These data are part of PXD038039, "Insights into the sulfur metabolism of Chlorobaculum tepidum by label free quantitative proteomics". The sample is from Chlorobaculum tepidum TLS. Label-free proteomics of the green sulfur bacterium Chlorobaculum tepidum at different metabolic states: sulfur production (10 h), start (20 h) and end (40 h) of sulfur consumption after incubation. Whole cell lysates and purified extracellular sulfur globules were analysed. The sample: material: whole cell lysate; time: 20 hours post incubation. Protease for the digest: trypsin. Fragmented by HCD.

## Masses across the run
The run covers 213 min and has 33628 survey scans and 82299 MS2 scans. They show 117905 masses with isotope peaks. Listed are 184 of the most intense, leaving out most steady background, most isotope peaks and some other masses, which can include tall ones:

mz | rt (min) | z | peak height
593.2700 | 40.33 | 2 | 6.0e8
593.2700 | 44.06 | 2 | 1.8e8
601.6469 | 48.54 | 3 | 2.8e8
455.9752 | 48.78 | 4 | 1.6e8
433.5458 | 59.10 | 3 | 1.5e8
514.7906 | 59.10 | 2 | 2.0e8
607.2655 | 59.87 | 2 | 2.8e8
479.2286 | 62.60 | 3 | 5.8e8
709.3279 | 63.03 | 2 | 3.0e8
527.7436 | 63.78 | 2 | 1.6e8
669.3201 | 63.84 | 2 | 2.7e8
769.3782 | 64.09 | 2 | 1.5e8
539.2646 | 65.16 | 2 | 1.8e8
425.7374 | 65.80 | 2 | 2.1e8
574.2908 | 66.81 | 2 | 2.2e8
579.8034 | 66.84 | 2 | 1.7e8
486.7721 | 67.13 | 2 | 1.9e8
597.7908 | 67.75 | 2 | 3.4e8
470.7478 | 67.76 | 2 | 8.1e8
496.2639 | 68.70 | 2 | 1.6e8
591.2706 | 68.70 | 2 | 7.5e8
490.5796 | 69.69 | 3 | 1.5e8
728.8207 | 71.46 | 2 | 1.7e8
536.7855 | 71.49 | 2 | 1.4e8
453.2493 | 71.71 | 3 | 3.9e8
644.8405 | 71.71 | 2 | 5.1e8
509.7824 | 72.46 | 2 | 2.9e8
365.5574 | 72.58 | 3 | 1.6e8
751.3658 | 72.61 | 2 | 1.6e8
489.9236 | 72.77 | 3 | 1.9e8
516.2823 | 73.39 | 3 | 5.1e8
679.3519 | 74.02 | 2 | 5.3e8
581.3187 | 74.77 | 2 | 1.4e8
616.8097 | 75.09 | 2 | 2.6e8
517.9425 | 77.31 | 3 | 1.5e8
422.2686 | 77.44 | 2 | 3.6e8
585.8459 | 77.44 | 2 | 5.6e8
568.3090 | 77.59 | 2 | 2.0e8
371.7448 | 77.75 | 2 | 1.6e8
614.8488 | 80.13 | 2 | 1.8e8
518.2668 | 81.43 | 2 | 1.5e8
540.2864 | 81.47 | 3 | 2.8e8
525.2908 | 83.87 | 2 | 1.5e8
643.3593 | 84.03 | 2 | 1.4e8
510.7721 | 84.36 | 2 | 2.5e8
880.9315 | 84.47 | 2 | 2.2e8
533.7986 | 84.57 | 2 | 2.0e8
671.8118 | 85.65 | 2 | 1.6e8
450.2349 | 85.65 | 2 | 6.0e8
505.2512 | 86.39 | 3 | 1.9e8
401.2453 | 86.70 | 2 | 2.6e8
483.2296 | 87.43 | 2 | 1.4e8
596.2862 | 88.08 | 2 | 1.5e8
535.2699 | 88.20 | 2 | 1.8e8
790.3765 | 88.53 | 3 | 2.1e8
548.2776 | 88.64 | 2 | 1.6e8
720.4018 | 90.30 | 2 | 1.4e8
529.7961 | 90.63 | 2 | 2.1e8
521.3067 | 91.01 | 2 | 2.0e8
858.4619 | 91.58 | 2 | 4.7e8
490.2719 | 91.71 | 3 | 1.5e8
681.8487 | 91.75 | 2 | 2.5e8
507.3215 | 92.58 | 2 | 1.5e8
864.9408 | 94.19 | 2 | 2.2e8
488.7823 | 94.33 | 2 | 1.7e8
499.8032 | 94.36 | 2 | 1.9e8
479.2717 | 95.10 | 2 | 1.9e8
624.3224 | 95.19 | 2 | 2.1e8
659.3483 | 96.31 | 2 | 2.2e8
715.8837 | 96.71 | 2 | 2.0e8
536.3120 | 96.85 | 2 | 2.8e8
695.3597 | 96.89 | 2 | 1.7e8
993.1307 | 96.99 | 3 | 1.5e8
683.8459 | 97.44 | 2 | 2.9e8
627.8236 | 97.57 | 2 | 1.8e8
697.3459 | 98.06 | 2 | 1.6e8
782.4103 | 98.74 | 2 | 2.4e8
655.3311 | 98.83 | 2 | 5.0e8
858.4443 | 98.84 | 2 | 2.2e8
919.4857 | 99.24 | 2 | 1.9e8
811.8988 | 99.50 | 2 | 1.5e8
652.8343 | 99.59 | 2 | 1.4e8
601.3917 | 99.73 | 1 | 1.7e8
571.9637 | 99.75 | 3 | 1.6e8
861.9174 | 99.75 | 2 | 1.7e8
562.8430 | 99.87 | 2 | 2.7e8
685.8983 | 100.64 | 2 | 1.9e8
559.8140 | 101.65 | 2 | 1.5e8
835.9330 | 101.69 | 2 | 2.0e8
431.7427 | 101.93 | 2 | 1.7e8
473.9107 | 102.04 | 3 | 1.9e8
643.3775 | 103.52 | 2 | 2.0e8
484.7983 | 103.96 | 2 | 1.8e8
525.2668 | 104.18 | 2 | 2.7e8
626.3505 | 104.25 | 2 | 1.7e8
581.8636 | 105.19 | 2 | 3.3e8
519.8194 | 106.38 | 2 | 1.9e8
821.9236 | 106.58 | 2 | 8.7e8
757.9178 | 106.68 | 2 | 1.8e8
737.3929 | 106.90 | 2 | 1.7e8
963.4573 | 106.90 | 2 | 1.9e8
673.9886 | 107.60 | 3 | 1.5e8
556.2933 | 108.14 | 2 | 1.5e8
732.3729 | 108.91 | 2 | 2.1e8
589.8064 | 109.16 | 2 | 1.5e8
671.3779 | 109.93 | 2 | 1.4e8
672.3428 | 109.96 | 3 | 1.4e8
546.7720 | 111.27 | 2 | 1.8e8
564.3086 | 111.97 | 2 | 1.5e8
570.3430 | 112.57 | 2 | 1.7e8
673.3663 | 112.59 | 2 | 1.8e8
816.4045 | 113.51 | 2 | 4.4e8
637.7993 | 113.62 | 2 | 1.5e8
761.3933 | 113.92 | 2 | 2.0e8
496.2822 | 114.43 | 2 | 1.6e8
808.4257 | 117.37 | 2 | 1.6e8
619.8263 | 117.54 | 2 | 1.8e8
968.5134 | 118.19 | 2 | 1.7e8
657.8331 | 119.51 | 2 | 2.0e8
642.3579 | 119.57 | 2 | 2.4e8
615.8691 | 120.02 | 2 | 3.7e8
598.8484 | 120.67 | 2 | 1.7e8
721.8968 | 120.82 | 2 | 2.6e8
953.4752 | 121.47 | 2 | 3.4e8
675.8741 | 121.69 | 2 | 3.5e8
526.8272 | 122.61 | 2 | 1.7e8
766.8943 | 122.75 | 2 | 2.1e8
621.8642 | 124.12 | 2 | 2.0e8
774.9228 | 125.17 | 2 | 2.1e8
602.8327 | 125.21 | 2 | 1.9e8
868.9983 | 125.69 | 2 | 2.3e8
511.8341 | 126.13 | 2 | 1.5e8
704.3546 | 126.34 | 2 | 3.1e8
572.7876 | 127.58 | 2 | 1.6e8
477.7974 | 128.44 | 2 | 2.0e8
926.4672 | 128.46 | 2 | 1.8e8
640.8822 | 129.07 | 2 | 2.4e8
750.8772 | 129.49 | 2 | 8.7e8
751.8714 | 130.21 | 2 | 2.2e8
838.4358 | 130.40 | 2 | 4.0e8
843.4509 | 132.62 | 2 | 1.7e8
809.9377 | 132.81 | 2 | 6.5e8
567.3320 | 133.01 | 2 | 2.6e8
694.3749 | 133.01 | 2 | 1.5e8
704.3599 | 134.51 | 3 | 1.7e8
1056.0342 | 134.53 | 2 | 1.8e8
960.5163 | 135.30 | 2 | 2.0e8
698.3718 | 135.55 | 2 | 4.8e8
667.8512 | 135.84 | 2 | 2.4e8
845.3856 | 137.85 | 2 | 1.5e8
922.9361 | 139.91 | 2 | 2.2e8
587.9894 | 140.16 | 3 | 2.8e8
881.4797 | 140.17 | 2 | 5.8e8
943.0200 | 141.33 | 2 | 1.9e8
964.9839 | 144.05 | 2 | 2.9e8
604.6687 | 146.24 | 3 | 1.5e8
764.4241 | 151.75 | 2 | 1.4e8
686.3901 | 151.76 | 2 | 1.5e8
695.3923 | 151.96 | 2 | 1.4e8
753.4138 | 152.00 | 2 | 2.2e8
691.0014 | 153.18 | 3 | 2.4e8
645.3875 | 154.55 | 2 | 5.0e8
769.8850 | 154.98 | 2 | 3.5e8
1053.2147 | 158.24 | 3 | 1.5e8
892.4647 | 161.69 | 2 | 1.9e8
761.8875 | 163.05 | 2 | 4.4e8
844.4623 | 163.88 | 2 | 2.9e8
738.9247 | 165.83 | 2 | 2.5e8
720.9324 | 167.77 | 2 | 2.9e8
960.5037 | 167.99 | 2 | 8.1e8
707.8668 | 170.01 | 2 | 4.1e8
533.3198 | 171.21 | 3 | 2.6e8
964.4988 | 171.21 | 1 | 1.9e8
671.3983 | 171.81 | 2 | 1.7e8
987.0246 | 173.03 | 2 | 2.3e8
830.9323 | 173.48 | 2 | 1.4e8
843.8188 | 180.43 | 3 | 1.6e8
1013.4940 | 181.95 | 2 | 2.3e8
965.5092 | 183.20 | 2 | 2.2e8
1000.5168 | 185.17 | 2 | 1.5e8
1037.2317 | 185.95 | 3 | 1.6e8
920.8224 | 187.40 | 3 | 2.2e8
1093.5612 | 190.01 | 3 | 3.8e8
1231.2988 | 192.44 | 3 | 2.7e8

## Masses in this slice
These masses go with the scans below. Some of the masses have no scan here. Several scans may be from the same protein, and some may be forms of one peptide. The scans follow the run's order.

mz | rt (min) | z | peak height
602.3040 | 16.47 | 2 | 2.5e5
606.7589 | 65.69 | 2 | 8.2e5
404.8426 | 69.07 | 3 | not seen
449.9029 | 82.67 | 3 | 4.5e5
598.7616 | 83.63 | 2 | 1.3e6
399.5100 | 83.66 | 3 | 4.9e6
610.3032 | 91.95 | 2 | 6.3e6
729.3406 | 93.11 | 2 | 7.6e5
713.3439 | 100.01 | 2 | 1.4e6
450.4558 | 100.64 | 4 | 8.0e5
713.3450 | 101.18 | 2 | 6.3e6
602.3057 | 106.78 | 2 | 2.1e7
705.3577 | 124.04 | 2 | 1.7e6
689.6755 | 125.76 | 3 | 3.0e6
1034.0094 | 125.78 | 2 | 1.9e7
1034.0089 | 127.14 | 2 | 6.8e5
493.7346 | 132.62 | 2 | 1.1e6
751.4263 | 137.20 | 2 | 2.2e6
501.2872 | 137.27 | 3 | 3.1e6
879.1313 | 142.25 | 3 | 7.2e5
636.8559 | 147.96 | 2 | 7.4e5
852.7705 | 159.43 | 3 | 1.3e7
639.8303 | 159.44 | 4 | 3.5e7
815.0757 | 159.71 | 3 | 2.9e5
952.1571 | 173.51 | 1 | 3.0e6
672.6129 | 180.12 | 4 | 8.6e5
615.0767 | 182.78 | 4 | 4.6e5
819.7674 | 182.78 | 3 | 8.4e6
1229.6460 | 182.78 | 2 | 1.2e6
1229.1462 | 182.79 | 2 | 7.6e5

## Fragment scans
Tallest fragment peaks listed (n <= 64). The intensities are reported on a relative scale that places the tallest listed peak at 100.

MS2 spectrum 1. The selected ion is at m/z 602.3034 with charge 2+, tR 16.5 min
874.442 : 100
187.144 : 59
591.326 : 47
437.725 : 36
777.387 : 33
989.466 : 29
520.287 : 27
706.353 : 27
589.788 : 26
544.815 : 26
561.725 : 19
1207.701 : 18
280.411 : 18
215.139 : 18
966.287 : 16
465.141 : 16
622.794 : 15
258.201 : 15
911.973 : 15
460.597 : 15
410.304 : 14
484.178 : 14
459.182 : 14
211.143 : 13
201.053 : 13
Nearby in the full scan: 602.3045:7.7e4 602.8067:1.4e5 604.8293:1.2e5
Top hit: TLDPADAPTFR
P(correct): 0.99
Source protein: Pyruvate, phosphate dikinase (ppd, Q8KBV0)
Labelled peaks:
187.144	a2
215.139	b2
437.725	y8(2+)
520.287	y4
591.326	y5
706.353	y6
777.387	y7
874.442	y8
989.466	y9

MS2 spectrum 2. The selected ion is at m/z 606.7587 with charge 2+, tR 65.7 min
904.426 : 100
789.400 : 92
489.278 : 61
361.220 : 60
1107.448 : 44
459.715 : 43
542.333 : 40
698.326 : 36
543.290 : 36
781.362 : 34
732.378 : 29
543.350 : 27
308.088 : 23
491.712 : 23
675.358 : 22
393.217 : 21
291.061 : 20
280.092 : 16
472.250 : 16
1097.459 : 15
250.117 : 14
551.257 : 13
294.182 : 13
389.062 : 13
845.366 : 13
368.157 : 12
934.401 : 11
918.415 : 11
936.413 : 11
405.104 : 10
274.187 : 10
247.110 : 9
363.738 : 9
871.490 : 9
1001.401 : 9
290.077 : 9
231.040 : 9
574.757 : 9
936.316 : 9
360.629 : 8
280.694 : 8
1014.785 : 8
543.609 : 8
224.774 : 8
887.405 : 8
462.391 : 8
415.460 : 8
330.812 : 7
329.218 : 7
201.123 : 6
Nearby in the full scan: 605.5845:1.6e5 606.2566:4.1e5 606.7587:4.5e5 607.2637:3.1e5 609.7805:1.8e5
Top hit: TEHM[Oxidation]FFGGDR
P(correct): 0.90
Source protein: Pyruvate, phosphate dikinase (ppd, Q8KBV0)
Labelled peaks:
368.157	b3
459.715	y8-CH4SO(2+)
491.712	y8(2+)
551.257	y5
574.757	p-CH4SO(2+)
698.326	y6
781.362	y7-CH4SO
845.366	y7

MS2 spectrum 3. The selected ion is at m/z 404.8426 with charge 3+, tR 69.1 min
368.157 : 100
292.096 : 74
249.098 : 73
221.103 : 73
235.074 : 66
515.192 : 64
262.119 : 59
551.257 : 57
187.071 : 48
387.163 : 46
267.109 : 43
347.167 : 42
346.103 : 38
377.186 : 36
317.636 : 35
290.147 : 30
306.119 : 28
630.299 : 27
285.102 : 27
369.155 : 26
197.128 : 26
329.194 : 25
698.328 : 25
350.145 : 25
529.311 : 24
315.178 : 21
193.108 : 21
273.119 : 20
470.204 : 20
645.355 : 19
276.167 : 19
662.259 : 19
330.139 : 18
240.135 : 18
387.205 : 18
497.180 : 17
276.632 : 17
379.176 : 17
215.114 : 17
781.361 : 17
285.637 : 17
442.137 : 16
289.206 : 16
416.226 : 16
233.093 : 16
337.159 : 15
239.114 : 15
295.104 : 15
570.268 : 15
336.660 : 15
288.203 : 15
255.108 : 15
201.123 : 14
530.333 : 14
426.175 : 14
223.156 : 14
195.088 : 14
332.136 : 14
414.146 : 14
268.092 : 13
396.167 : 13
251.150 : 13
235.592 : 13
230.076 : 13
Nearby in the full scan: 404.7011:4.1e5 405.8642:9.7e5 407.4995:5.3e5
The same neutral mass as scan 2, in a different charge state, but 3 min later. Shared peaks include that scan's b3, y5 and y6.
Top hit: TEHM[Oxidation]FFGGDR
P(correct): 0.98
Source protein: Pyruvate, phosphate dikinase (ppd, Q8KBV0)
Labelled peaks:
230.076	int(GGD)
249.098	b4-H2O(2+)
262.119	int(FGG)
273.119	y2-NH3
290.147	y2
330.139	y3-NH3
347.167	y3
350.145	b3-H2O
368.157	b3
387.163	y4-NH3
396.167	b6-H2O(2+)
414.146	int(EHM[Oxidation])
497.180	b4-H2O
515.192	b4
551.257	y5
662.259	b5
698.328	y6
781.361	y7-CH4SO

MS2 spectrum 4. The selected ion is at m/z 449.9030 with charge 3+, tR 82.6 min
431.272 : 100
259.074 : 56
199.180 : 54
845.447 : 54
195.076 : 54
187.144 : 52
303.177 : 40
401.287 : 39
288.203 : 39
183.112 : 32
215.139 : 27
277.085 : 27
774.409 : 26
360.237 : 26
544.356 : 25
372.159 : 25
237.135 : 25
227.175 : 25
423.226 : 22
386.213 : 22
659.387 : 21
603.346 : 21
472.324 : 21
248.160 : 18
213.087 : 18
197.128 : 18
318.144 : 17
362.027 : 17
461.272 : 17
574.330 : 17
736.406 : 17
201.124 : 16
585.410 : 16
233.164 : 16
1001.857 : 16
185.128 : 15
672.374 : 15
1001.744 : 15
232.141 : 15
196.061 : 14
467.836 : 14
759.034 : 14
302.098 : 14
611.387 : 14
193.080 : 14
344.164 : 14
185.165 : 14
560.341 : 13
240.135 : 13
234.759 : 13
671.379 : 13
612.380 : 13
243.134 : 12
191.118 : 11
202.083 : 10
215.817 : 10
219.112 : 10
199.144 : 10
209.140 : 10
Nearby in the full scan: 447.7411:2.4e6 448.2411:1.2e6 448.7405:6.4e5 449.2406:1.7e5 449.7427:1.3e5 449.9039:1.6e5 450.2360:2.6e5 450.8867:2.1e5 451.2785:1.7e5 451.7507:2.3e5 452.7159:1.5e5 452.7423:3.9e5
Top hit: EM[Oxidation]ILADDIAGRK
P(correct): 0.99
Source protein: Pyruvate, phosphate dikinase (ppd, Q8KBV0)
Labelled peaks:
213.087	b2-CH4SO
259.074	b2-H2O
277.085	b2
302.098	int(ADD)
360.237	y3
372.159	b3-H2O
423.226	y8(2+)
431.272	y4
544.356	y5
659.387	y6
774.409	y7
845.447	y8

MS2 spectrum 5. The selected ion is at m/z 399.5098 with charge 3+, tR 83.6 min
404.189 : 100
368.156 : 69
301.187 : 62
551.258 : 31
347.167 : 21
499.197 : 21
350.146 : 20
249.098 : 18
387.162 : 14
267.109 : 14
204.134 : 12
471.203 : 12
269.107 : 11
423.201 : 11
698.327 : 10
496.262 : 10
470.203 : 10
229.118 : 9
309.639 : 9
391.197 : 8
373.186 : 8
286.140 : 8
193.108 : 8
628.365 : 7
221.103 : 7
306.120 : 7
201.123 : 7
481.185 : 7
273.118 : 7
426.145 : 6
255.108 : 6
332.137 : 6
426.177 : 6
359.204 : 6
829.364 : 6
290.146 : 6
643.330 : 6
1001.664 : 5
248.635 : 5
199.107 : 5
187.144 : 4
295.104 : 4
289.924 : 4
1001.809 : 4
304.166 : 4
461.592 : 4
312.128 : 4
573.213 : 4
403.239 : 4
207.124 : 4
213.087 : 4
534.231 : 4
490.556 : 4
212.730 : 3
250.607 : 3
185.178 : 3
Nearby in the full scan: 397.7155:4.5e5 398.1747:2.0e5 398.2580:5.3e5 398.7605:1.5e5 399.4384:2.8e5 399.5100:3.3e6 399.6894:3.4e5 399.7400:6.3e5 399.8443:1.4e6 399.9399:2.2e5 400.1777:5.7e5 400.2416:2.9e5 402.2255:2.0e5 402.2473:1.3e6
Against scan 2, this peptide measures about 16.00 Da lighter. The peaks in common include that scan's b3, y5 and y6. Moved by the same mass: that scan's y7 to 829.364.
Top hit: TEHMFFGGDR
P(correct): 0.99
Source protein: Pyruvate, phosphate dikinase (ppd, Q8KBV0)
Labelled peaks:
213.087	b2-H2O
249.098	int(EH-H2O)
267.109	int(EH)
269.107	int(HM)
273.118	y2-NH3
290.146	y2
347.167	y3
350.146	b3-H2O
368.156	b3
387.162	y4-NH3
404.189	y4
471.203	a4
481.185	b4-H2O
499.197	b4
534.231	y5-NH3
551.258	y5
698.327	y6
829.364	y7

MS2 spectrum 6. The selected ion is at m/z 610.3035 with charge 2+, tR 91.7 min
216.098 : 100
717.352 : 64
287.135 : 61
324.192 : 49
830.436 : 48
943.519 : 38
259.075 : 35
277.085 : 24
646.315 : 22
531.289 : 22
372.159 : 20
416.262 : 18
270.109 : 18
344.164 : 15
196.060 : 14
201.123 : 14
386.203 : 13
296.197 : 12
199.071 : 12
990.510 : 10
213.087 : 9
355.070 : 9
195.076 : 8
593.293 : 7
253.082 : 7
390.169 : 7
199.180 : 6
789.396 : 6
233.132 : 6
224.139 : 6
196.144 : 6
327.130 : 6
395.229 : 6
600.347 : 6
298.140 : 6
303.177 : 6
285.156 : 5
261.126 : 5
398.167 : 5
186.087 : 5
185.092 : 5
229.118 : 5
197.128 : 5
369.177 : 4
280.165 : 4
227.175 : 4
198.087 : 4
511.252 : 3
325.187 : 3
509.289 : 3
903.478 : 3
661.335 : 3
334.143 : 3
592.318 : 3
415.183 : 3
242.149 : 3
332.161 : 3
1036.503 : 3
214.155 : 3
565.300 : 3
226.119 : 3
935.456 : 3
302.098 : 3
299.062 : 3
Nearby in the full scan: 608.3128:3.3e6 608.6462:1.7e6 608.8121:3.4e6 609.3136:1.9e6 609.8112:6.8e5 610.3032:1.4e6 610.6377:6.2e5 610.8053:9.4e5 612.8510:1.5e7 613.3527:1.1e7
Against scan 4, this peptide measures about 128.09 Da lighter. The peaks in common include scan 4's b2. Shifted by that mass: that scan's y4 to 303.177 (y3 here), y5 to 416.262 (y4 here), y6 to 531.289 (y5 here), y7 to 646.315 (y6 here), y8 to 717.352 (y7 here).
Top hit: EM[Oxidation]ILADDIAGR
P(correct): 0.99
Source protein: Pyruvate, phosphate dikinase (ppd, Q8KBV0)
Labelled peaks:
213.087	b2-CH4SO
242.149	int(IAG)
259.075	b2-H2O
277.085	b2
302.098	int(ADD)
303.177	y3
372.159	b3-H2O
390.169	b3
415.183	int(LADD)
416.262	y4
531.289	y5
646.315	y6
717.352	y7
830.436	y8
943.519	y9

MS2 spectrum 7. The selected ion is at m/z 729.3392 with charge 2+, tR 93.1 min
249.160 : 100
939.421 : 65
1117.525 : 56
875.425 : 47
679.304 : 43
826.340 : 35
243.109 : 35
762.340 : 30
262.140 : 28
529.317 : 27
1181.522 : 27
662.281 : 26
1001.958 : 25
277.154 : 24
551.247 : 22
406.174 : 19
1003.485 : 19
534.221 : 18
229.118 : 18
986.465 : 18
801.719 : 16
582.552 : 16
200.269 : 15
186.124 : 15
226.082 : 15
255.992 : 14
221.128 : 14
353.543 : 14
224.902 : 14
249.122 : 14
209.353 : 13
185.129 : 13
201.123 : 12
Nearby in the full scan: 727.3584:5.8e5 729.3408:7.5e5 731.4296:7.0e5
Top hit: IYNQLM[Oxidation]QW[Dioxidation]ADK
P(correct): 0.85
Source protein: Pyruvate, phosphate dikinase (ppd, Q8KBV0)
Labelled peaks:
243.109	int(NQ)
249.160	a2
262.140	y2
277.154	b2
406.174	int(YNQ)
534.221	y4-NH3
551.247	y4
662.281	y5-NH3
679.304	y5
762.340	b6-NH3
826.340	y6
875.425	y7-CH4SO
939.421	y7
1003.485	y8-CH4SO
1117.525	y9-CH4SO
1181.522	y9

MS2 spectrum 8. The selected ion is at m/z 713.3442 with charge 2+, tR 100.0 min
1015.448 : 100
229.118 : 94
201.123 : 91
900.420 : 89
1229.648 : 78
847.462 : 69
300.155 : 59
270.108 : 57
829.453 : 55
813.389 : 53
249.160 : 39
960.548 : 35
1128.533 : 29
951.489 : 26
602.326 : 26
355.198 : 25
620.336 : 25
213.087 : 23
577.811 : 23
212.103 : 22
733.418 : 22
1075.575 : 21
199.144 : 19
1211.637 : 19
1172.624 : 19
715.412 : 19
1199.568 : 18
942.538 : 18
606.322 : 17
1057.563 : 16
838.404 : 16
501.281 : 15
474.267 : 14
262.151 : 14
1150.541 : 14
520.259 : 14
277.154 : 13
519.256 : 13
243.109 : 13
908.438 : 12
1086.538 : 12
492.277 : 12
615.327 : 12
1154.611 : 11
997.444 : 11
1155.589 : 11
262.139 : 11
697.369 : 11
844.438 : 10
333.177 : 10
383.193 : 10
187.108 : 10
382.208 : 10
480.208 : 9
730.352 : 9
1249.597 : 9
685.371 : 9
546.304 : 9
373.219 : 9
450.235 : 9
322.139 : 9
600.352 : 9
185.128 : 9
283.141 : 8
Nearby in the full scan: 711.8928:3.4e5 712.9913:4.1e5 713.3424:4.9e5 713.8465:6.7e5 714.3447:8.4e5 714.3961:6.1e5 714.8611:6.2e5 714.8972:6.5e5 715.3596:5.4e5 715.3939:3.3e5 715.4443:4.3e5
Top hit: IYNQLM[Oxidation]QWADK
P(correct): 0.90
Source protein: Pyruvate, phosphate dikinase (ppd, Q8KBV0)
Labelled peaks:
249.160	a2
262.139	y2
277.154	b2
333.177	y3
519.256	b4
730.352	y6-CH4SO
Looks chimeric with: DLAIDSPYNTYR, 2+, precursor 714.34. Ions: b2 229.118, b3 300.155, y6 813.389, y7 900.420, y8 1015.448, y9 1128.533, y10 1199.568

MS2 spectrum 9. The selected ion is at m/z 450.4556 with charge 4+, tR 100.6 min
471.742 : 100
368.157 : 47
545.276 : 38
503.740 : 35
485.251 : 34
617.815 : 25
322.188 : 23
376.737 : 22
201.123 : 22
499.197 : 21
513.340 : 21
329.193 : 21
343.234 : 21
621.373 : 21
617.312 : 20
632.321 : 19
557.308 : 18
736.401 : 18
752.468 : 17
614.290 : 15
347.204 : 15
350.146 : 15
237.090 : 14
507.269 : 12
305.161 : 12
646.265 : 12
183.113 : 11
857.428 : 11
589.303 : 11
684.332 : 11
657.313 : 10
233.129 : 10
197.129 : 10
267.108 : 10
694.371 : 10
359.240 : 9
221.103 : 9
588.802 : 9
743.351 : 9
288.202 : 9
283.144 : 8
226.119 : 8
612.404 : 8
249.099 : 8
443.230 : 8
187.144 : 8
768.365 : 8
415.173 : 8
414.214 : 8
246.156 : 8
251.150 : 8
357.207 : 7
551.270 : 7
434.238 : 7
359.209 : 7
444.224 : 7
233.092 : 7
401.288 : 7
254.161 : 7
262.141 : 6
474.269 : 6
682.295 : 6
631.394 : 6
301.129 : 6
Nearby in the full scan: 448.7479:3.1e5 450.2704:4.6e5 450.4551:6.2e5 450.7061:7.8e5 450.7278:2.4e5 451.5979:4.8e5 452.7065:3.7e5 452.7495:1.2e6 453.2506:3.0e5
Top hit: TEHMFFGGDRIDAM[Oxidation]R
P(correct): 0.90
Source protein: Pyruvate, phosphate dikinase (ppd, Q8KBV0)
Labelled peaks:
329.193	y3-CH4SO
350.146	b3-H2O
368.157	b3
471.742	y9-CH4SO(2+)
499.197	b4
503.740	y9(2+)
557.308	y5-CH4SO
646.265	b5

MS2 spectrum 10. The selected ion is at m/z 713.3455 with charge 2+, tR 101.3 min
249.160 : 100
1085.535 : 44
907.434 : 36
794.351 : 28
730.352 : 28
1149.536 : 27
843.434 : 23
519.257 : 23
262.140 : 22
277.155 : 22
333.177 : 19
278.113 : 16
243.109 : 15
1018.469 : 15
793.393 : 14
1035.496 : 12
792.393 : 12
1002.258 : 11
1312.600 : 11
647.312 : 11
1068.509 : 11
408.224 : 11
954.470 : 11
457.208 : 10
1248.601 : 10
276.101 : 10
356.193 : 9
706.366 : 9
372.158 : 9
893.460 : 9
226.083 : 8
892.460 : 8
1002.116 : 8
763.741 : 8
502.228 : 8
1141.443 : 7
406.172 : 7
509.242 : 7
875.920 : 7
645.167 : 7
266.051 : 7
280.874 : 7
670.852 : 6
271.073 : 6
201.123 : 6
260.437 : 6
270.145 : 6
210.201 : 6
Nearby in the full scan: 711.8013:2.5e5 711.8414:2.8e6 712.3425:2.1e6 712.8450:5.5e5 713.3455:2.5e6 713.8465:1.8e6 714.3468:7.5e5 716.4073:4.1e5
Same precursor as scan 8. Recurring here: scan 8's b2, b4, y2 and y3.
Top hit: IYNQLM[Oxidation]QWADK
P(correct): 0.99
Source protein: Pyruvate, phosphate dikinase (ppd, Q8KBV0)
Labelled peaks:
243.109	int(NQ)
249.160	a2
262.140	y2
276.101	int(M[Oxidation]Q)
277.155	b2
278.113	int(YN)
333.177	y3
356.193	int(NQL)
406.172	int(YNQ)
502.228	b4-NH3
509.242	y8-H2O(2+)
519.257	b4
647.312	y5
730.352	y6-CH4SO
794.351	y6
843.434	y7-CH4SO
907.434	b7
1018.469	y8-NH3
1035.496	y8
1085.535	y9-CH4SO
1149.536	y9
1248.601	y10-CH4SO
1312.600	y10

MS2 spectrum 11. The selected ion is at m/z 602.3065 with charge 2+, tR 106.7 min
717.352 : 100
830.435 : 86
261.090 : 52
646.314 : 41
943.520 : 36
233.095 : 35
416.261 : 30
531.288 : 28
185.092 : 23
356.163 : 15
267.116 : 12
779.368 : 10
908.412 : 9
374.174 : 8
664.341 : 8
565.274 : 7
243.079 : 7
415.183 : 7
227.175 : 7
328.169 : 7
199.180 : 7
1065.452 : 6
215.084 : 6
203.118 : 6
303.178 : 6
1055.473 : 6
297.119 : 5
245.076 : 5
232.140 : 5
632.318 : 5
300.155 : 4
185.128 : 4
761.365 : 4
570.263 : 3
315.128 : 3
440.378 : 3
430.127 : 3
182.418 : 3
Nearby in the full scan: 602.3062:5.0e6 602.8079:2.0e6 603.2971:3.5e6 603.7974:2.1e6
Compared with scan 6, the neutral mass is about 15.99 Da lighter. The peaks in common include that scan's y3, y4, y5, y6, y7, y8 and y9. Shifted by that mass: that scan's b2 to 261.090, b3 to 374.174.
Top hit: EMILADDIAGR
P(correct): 0.99
Source protein: Pyruvate, phosphate dikinase (ppd, Q8KBV0)
Labelled peaks:
185.128	int(LA)
199.180	int(IL-CO)
227.175	int(IL)
232.140	y2
233.095	a2
243.079	b2-H2O
261.090	b2
300.155	int(LAD)
303.178	y3
356.163	b3-H2O
374.174	b3
415.183	int(LADD)
416.261	y4
531.288	y5
646.314	y6
717.352	y7
830.435	y8
943.520	y9
Looks chimeric with: M[Oxidation]FEDVFNER, 2+, precursor 601.76. Ions: y4 565.274, y5 664.341, y6 779.368, y7 908.412, y8 1055.473

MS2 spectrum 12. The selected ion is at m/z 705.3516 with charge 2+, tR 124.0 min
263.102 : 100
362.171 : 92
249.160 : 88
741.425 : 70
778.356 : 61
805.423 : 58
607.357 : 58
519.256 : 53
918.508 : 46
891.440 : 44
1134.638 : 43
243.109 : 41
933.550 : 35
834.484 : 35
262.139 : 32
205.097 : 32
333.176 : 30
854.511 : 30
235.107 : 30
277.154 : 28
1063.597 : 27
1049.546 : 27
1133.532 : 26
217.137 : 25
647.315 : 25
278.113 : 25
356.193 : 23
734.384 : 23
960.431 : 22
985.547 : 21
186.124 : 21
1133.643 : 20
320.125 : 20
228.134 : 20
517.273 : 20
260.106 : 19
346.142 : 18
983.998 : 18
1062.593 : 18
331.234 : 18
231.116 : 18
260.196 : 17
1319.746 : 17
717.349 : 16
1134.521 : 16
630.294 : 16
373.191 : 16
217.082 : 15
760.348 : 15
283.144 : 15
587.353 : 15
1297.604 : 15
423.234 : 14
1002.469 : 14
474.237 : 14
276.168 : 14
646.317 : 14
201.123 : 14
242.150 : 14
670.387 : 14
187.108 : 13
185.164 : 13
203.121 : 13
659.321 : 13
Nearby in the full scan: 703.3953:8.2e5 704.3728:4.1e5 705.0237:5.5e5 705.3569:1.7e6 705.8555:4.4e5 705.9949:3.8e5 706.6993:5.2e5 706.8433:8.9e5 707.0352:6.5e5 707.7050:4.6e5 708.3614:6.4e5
Against scan 8, the neutral mass is about 15.99 Da lighter. Shared peaks include that scan's b2, b4, y2 and y3.
Top hit: IYNQLMQWADK
P(correct): 0.90
Source protein: Pyruvate, phosphate dikinase (ppd, Q8KBV0)
Labelled peaks:
249.160	a2
262.139	y2
277.154	b2
333.176	y3
356.193	int(NQL)
373.191	b3-H2O
519.256	b4
630.294	y5-NH3
647.315	y5
760.348	y6-H2O
778.356	y6
891.440	b7
1002.469	y8-NH3
1133.532	y9
Looks chimeric with: FGDSATDTGKAEVQVALFTR, 3+, precursor 705.02. Ions: b2 205.097, y2 276.168, b3 320.125, y3 423.234, y5 607.357, y7 834.484, y8 933.550, y9 1062.593

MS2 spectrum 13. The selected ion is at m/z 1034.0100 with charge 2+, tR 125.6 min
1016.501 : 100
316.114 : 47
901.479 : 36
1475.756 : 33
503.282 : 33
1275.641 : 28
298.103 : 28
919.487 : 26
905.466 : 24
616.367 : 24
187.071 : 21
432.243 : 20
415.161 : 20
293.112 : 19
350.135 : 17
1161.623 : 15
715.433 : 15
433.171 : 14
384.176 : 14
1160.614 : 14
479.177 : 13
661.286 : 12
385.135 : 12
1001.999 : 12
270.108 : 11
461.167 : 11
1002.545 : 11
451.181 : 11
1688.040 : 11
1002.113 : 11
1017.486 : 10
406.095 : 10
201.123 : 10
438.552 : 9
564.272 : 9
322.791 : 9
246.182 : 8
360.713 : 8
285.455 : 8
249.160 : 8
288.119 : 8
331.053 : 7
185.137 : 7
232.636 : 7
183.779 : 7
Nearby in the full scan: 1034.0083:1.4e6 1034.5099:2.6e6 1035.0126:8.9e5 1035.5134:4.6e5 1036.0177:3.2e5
Top hit: EGEYISIDGTTGEVIAGEVK
P(correct): 0.99
Source protein: Pyruvate, phosphate dikinase (ppd, Q8KBV0)
Labelled peaks:
187.071	b2
201.123	int(IS)
246.182	y2
288.119	a3
293.112	int(EY)
298.103	b3-H2O
316.114	b3
350.135	int(GEY)
432.243	y4
451.181	a4
461.167	b4-H2O
479.177	b4
503.282	y5
616.367	y6
661.286	b6-H2O
715.433	y7
1002.545	y10
1160.614	y12
1161.623	y12 13C
1275.641	y13
1475.756	y15

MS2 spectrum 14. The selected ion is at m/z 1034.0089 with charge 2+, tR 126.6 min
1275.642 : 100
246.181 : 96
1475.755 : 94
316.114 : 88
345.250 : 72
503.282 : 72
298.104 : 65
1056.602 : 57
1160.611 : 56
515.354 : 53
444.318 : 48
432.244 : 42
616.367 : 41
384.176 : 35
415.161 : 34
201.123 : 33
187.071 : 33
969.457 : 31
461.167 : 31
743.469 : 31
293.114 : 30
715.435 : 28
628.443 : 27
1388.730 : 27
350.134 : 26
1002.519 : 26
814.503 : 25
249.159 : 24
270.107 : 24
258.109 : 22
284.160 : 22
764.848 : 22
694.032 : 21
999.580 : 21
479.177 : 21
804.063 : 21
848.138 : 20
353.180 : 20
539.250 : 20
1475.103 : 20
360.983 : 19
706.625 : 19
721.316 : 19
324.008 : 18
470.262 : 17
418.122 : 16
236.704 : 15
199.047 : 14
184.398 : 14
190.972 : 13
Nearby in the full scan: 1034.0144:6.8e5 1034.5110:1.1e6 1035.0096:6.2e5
The same precursor as scan 13. Recurring here: that scan's y2, y4, y5, y6, y7, y12, y13 and y15.
Top hit: EGEYISIDGTTGEVIAGEVK
P(correct): 0.99
Source protein: Pyruvate, phosphate dikinase (ppd, Q8KBV0)
Labelled peaks:
187.071	b2
201.123	int(IS)
246.181	y2
258.109	int(AGE)
293.114	int(EY)
298.104	b3-H2O
316.114	b3
350.134	int(GEY)
432.244	y4
461.167	b4-H2O
479.177	b4
503.282	y5
616.367	y6
715.435	y7
1160.611	y12
1275.642	y13
1388.730	y14
1475.755	y15

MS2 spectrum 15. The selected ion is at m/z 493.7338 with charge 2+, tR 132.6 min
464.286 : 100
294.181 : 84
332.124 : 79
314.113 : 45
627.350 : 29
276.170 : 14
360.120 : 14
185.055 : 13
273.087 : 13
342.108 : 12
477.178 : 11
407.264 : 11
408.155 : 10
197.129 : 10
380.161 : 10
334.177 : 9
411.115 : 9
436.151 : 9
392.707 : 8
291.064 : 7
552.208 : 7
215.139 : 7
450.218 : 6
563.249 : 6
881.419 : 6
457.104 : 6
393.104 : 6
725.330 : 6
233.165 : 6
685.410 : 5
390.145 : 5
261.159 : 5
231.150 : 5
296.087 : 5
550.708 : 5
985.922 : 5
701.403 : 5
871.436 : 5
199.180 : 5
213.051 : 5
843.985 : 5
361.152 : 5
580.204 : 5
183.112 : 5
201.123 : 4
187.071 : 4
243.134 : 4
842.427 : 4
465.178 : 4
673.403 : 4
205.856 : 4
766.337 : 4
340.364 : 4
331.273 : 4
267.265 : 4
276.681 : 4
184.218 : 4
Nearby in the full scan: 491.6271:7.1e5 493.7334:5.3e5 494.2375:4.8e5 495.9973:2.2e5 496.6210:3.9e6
Top hit: DD[Dehydrated]FYGLFK
P(correct): 0.65
Could also be: D[Dehydrated]DFYGLFK (confidence 0.25)
Source protein: Pyruvate, phosphate dikinase (ppd, Q8KBV0)
Labelled peaks (top candidate):
185.055	a2
213.051	b2
233.165	int(LF-CO)
261.159	int(LF)
276.170	y2-H2O
294.181	y2
332.124	a3
334.177	int(YGL)
342.108	b3-H2O
360.120	b3
407.264	y3
408.155	int(D[Dehydrated]FY)
464.286	y4
465.178	int(D[Dehydrated]FYG)
552.208	a5
580.204	b5
627.350	y5
871.436	y7

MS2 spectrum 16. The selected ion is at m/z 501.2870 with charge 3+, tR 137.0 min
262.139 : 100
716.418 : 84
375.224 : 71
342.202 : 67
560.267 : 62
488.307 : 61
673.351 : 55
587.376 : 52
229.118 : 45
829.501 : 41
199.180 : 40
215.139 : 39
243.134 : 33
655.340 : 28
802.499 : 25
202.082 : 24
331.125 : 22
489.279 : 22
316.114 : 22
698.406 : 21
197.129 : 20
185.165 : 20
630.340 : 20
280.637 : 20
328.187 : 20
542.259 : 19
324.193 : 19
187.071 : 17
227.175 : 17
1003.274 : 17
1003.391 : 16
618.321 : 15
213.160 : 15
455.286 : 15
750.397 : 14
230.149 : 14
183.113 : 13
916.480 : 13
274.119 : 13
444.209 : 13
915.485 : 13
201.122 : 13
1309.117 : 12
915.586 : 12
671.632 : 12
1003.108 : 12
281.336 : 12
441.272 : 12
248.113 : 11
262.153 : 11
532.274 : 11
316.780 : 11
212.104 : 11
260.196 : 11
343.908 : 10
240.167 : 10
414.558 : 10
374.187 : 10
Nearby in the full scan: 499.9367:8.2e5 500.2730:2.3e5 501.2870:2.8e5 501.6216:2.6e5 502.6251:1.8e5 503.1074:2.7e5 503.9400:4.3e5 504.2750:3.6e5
Top hit: TKNSEILEVLIDK
P(correct): 0.99
Source protein: Pyruvate, phosphate dikinase (ppd, Q8KBV0)
Labelled peaks:
185.165	int(VL-CO)
199.180	int(IL-CO)
201.122	int(EV-CO)
202.082	int(NS)
213.160	int(VL)
215.139	int(EI-CO)
227.175	int(IL)
229.118	int(EV)
230.149	b2
243.134	int(EI)
262.139	y2
280.637	b5(2+)
324.193	int(LEV-H2O)
331.125	int(NSE)
342.202	int(LEV)
375.224	y3
441.272	int(VLID)
444.209	int(NSEI)
455.286	int(ILEV)
488.307	y4
532.274	a5
542.259	b5-H2O
560.267	b5
587.376	y5
655.340	b6-H2O
673.351	b6
698.406	y6-H2O
716.418	y6
829.501	y7
915.485	b8

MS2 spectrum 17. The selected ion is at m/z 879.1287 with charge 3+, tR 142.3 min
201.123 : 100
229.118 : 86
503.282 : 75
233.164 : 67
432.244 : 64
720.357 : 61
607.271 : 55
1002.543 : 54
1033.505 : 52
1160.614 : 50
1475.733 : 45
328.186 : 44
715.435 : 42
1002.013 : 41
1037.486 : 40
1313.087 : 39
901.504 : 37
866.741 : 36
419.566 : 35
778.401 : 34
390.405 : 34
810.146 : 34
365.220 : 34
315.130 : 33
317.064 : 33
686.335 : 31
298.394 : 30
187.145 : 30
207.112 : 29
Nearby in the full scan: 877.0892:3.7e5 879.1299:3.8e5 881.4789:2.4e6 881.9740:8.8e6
Against scan 13, this peptide measures about 568.36 Da heavier. Recurring here: scan 13's y4, y5, y7 and y10.
Top hit: DIVIKEGEYISIDGTTGEVIAGEVK
P(correct): 0.90
Source protein: Pyruvate, phosphate dikinase (ppd, Q8KBV0)
Labelled peaks:
201.123	a2
229.118	b2
328.186	b3
432.244	y4
503.282	y5
715.435	y7
901.504	y9
1002.543	y10
1160.614	b10

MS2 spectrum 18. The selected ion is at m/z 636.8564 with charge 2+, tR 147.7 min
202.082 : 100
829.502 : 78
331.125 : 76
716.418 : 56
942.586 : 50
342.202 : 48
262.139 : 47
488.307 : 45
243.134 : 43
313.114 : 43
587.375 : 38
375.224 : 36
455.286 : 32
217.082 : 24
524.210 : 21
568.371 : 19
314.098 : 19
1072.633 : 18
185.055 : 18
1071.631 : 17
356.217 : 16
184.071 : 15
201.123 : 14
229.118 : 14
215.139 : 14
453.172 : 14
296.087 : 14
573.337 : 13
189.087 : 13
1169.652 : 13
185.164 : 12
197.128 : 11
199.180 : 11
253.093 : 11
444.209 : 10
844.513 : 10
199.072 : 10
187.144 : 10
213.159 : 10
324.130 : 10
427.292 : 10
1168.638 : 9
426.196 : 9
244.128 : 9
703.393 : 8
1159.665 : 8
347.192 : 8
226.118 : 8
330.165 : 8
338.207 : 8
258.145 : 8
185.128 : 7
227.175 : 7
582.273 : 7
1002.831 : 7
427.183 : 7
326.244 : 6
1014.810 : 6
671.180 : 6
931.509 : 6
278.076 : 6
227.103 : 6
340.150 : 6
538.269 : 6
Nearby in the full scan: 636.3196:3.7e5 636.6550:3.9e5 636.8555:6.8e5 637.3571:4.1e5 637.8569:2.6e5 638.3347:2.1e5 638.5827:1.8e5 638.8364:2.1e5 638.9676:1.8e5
Relative to scan 16, this peptide measures about 229.14 Da lighter. Recurring here: that scan's y2, y3, y4, y5, y6 and y7. Moved by the same mass: scan 16's b5 to 331.125 (b3 here), b6 to 444.209 (b4 here).
Top hit: NSEILEVLIDK
P(correct): 0.99
Source protein: Pyruvate, phosphate dikinase (ppd, Q8KBV0)
Labelled peaks:
184.071	b2-H2O
185.055	b2-NH3
185.164	int(VL-CO)
189.087	int(SE-CO)
199.072	int(SE-H2O)
199.180	int(IL-CO)
201.123	int(EV-CO)
202.082	b2
213.159	int(VL)
215.139	int(EI-CO)
217.082	int(SE)
227.175	int(IL)
229.118	int(EV)
243.134	int(EI)
244.128	y2-H2O
262.139	y2
313.114	b3-H2O
314.098	b3-NH3
326.244	int(VLI)
330.165	int(SEI)
331.125	b3
338.207	int(EIL-H2O)
342.202	int(LEV)
356.217	int(EIL)
375.224	y3
426.196	b4-H2O
427.183	b4-NH3
444.209	b4
455.286	int(ILEV)
488.307	y4
587.375	y5
716.418	y6
829.502	y7
942.586	y8
1071.631	y9
1072.633	y9 13C

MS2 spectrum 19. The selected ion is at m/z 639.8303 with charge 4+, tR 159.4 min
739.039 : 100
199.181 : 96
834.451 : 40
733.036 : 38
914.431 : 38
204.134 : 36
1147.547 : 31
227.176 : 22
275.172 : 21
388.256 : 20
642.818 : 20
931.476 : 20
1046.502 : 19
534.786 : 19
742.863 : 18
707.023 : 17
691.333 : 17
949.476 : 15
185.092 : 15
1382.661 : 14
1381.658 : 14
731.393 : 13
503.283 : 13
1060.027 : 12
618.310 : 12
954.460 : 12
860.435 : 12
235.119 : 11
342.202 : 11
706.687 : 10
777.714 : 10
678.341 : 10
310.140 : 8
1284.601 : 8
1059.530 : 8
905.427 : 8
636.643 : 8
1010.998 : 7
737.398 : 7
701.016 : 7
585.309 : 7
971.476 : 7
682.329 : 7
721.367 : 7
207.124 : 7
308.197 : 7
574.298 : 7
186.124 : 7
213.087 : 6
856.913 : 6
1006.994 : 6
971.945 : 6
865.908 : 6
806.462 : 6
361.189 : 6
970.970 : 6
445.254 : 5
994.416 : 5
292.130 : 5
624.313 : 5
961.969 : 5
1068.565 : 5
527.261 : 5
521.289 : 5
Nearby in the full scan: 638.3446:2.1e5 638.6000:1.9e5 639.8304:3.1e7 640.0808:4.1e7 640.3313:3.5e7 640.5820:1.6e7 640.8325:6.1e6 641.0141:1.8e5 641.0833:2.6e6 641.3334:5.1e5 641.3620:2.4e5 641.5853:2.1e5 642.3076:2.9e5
Top hit: LLDPPLHEFLPHTDAEIDDLAGK
P(correct): 0.99
Source protein: Pyruvate, phosphate dikinase (ppd, Q8KBV0)
Labelled peaks:
185.092	int(DP-CO)
186.124	y2-H2O
199.181	a2
204.134	y2
207.124	int(PH-CO)
213.087	int(DP)
227.176	b2
235.119	int(PH)
275.172	y3
308.197	int(PPL)
310.140	int(DPP)
342.202	b3
388.256	y4
445.254	int(PPLH)
503.283	y5
527.261	int(LHEF)
574.298	int(PPLHE)
618.310	y6
624.313	int(PLHEF)
636.643	y17(3+)
682.329	y13-H2O(2+)
691.333	y13(2+)
706.687	y19(3+)
707.023	y19(3+) 13C
721.367	int(PPLHEF)
731.393	y7
737.398	int(PLHEFL)
739.039	y20(3+)
860.435	y8
931.476	y9
954.460	y17(2+)
1010.998	y18(2+)
1046.502	y10
1059.530	y19(2+)
1060.027	y19(2+) 13C
1147.547	y11
1284.601	y12
1381.658	y13
1382.661	y13 13C

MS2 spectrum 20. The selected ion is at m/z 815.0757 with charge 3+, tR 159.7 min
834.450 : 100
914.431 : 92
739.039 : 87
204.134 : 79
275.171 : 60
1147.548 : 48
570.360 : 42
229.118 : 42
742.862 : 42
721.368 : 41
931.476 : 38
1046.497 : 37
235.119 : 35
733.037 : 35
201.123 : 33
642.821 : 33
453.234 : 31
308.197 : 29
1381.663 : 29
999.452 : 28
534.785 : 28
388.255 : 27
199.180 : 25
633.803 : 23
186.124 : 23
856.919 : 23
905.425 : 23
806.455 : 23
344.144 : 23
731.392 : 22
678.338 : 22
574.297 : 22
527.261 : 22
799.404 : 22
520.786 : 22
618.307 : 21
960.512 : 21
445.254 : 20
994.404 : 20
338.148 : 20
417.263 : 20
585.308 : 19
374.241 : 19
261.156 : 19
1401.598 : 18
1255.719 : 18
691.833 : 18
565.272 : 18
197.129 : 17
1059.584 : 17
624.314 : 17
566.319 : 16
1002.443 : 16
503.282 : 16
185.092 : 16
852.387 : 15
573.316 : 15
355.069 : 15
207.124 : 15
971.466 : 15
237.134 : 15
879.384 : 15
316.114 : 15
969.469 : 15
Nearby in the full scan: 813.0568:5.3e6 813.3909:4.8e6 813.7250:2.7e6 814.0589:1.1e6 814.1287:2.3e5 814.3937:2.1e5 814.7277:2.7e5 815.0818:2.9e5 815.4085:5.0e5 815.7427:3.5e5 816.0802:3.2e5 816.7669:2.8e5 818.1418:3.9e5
Against scan 19, the neutral mass is about 113.09 Da lighter. The peaks in common include that scan's y5, y6, y7, y9, y10, y11, y13 and y20(3+). Shifted by that mass: that scan's b3 to 229.118 (b2 here).
Top hit: LDPPLHEFLPHTDAEIDDLAGK
P(correct): 0.99
Source protein: Pyruvate, phosphate dikinase (ppd, Q8KBV0)
Labelled peaks:
186.124	y2-H2O
201.123	a2
204.134	y2
229.118	b2
275.171	y3
308.197	int(PPL)
316.114	int(DAE)
344.144	int(IDD)
388.255	y4
445.254	int(PPLH)
503.282	y5
527.261	int(LHEF)
565.272	y11-H2O(2+)
574.297	int(PPLHE)
618.307	y6
624.314	int(PLHEF)
633.803	y12-H2O(2+)
721.368	int(PPLHEF)
731.392	y7
739.039	y20(3+)
856.919	b15(2+)
931.476	y9
1046.497	y10
1147.548	y11
1381.663	y13

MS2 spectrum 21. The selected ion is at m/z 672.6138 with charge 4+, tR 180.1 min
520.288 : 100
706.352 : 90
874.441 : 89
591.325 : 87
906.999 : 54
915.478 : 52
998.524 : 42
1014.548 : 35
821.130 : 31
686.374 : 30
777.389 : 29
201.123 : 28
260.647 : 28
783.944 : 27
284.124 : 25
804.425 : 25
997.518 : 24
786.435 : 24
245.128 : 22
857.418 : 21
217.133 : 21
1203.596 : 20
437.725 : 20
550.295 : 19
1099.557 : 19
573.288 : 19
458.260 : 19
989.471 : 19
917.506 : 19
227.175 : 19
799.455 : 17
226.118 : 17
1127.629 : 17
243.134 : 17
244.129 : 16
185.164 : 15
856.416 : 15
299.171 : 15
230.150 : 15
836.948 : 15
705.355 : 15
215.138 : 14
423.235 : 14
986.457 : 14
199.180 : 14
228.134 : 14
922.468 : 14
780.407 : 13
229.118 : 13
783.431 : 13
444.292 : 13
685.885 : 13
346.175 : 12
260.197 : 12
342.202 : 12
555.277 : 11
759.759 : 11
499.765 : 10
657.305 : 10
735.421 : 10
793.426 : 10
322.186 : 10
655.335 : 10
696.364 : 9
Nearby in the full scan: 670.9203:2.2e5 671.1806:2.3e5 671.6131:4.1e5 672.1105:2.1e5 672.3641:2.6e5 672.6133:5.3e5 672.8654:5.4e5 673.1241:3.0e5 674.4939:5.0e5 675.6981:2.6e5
Top hit: TKNSEILEVLIDKTLDPADAPTFR selected as M+1
P(correct): 0.99
Source protein: Pyruvate, phosphate dikinase (ppd, Q8KBV0)
Labelled peaks:
199.180	int(IL-CO)
201.123	int(EV-CO)
215.138	int(TL)
227.175	int(IL)
229.118	int(EV)
230.150	b2
243.134	int(EI)
244.129	int(DK)
260.647	y4(2+)
284.124	int(DPA)
322.186	y2
342.202	int(LEV)
346.175	int(PTF)
423.235	y3
437.725	y8(2+)
458.260	int(IDKT)
520.288	y4
591.325	y5
655.335	b6-H2O
706.352	y6
777.389	y7
780.407	y14(2+)
783.944	b14-H2O(2+)
786.435	b7
836.948	y15(2+)
857.418	y8-NH3
874.441	y8
906.999	b16(2+)
915.478	b8
989.471	y9
997.518	b9-NH3
998.524	b9-NH3 13C
1014.548	b9
1127.629	b10
1203.596	y11

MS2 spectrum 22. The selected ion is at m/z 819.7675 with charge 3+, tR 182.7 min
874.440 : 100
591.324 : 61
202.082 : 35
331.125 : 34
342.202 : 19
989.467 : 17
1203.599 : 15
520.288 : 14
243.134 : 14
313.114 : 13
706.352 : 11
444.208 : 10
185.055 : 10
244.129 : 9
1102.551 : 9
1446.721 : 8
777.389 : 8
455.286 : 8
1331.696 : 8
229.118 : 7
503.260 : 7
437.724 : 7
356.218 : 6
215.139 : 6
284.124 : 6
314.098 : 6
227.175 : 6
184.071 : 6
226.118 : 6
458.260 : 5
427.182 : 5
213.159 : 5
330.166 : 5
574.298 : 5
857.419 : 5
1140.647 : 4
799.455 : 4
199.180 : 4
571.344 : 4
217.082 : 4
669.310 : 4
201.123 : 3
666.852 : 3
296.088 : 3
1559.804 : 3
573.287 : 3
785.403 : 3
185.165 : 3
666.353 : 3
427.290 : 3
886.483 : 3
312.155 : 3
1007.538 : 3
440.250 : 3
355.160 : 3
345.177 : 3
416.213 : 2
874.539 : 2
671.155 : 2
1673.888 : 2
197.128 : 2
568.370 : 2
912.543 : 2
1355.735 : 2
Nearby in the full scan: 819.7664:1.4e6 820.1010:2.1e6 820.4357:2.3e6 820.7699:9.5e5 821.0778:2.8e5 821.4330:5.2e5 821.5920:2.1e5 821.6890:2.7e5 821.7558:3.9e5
Against scan 18, this peptide measures about 1184.58 Da heavier. Recurring here: scan 18's b2, b3 and b4. Shifted by that mass: scan 18's y2 to 1446.721 (y13 here), y3 to 1559.804 (y14 here).
Top hit: NSEILEVLIDKTLDPADAPTFR
P(correct): 0.99
Source protein: Pyruvate, phosphate dikinase (ppd, Q8KBV0)
Labelled peaks:
184.071	b2-H2O
185.055	b2-NH3
185.165	int(VL-CO)
197.128	int(TL-H2O)
199.180	int(IL-CO)
201.123	int(EV-CO)
202.082	b2
213.159	int(VL)
215.139	int(TL)
217.082	int(SE)
227.175	int(IL)
229.118	int(EV)
243.134	int(EI)
244.129	int(DK)
284.124	int(DPA)
312.155	int(SEI-H2O)
313.114	b3-H2O
314.098	b3-NH3
330.166	int(SEI)
331.125	b3
342.202	int(LEV)
345.177	int(DKT)
355.160	int(PADA)
356.218	int(EIL)
416.213	a4
427.182	b4-NH3
437.724	y8(2+)
444.208	b4
455.286	int(ILEV)
458.260	int(IDKT)
503.260	y4-NH3
520.288	y4
574.298	y5-NH3
591.324	y5
666.353	y12(2+)
666.852	y12(2+) 13C
669.310	b6-NH3
706.352	y6
777.389	y7
785.403	b7
857.419	y8-NH3
874.440	y8
886.483	y16(2+)
989.467	y9
1007.538	y18(2+)
1102.551	y10
1203.599	y11
1331.696	y12
1355.735	b12
1446.721	y13
1559.804	y14

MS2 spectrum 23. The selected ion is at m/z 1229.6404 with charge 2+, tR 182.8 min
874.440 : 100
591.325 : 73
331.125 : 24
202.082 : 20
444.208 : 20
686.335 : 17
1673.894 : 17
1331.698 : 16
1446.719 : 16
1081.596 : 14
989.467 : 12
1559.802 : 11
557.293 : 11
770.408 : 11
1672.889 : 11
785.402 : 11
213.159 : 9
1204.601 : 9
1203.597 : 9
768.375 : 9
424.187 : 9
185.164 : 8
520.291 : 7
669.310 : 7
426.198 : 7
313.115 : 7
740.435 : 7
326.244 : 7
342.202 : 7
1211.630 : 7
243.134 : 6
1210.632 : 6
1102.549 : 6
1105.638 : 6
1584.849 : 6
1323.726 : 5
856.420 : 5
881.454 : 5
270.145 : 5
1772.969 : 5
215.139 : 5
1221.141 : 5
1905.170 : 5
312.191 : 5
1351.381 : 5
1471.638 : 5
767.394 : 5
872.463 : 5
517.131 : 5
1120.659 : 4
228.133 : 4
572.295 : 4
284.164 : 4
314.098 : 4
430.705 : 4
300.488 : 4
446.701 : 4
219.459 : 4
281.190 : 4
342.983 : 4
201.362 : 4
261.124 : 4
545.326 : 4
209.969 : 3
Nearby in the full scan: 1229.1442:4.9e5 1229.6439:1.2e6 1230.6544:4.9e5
Top hit: NSEILEVLIDKTLDPADAPTFR selected as M+1
P(correct): 0.90
Source protein: Pyruvate, phosphate dikinase (ppd, Q8KBV0)
Labelled peaks:
185.164	int(VL-CO)
202.082	b2
213.159	int(VL)
215.139	int(TL)
243.134	int(EI)
270.145	int(APT)
313.115	b3-H2O
314.098	b3-NH3
326.244	int(VLI)
331.125	b3
342.202	int(LEV)
426.198	b4-H2O
444.208	b4
520.291	y4
557.293	b5
591.325	y5
669.310	b6-NH3
686.335	b6
767.394	b7-H2O
768.375	b7-NH3
785.402	b7
874.440	y8
881.454	b8-NH3
989.467	y9
1102.549	y10
1203.597	y11
1204.601	y11 13C
1331.698	y12
1446.719	y13
1559.802	y14
1672.889	y15
1673.894	y15 13C

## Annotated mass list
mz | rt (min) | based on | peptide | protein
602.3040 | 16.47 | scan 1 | TLDPADAPTFR | ppd
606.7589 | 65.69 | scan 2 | TEHM[Oxidation]FFGGDR | ppd
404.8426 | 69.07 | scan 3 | TEHM[Oxidation]FFGGDR | ppd
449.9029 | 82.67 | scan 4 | EM[Oxidation]ILADDIAGRK | ppd
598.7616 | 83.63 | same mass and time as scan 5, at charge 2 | TEHMFFGGDR | ppd
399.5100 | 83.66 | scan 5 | TEHMFFGGDR | ppd
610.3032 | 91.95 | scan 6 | EM[Oxidation]ILADDIAGR | ppd
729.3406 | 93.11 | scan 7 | IYNQLM[Oxidation]QW[Dioxidation]ADK | ppd
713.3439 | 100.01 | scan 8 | IYNQLM[Oxidation]QWADK | ppd
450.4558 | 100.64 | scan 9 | TEHMFFGGDRIDAM[Oxidation]R | ppd
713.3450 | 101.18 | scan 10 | IYNQLM[Oxidation]QWADK | ppd
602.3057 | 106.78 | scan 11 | EMILADDIAGR | ppd
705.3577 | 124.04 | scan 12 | IYNQLMQWADK | ppd
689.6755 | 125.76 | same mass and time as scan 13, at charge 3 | EGEYISIDGTTGEVIAGEVK | ppd
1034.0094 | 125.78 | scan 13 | EGEYISIDGTTGEVIAGEVK | ppd
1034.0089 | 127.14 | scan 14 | EGEYISIDGTTGEVIAGEVK | ppd
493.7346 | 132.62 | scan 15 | DD[Dehydrated]FYGLFK (site uncertain) | ppd
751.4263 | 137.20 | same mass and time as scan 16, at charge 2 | TKNSEILEVLIDK | ppd
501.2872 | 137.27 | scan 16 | TKNSEILEVLIDK | ppd
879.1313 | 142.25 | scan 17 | DIVIKEGEYISIDGTTGEVIAGEVK | ppd
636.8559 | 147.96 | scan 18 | NSEILEVLIDK | ppd
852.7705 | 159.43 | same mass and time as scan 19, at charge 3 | LLDPPLHEFLPHTDAEIDDLAGK | ppd
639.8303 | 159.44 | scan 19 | LLDPPLHEFLPHTDAEIDDLAGK | ppd
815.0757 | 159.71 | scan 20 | LDPPLHEFLPHTDAEIDDLAGK | ppd
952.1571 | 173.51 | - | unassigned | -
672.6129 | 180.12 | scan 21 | TKNSEILEVLIDKTLDPADAPTFR selected as M+1 | ppd
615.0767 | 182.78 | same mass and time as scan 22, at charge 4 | NSEILEVLIDKTLDPADAPTFR | ppd
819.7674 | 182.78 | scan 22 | NSEILEVLIDKTLDPADAPTFR | ppd
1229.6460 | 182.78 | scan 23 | NSEILEVLIDKTLDPADAPTFR selected as M+1 | ppd
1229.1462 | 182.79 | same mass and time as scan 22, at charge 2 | NSEILEVLIDKTLDPADAPTFR | ppd

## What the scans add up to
- Scans 1, 2, 3, 4, 5, 6, 7, 8, 9, 10, 11, 12, 13, 14, 15, 16, 17, 18, 19, 20, 21, 22 and 23: 15 peptides of Pyruvate, phosphate dikinase (ppd, Q8KBV0). These scans cover residues 515-574, 606-632, 644-651 and 662-684 of its 915 residues.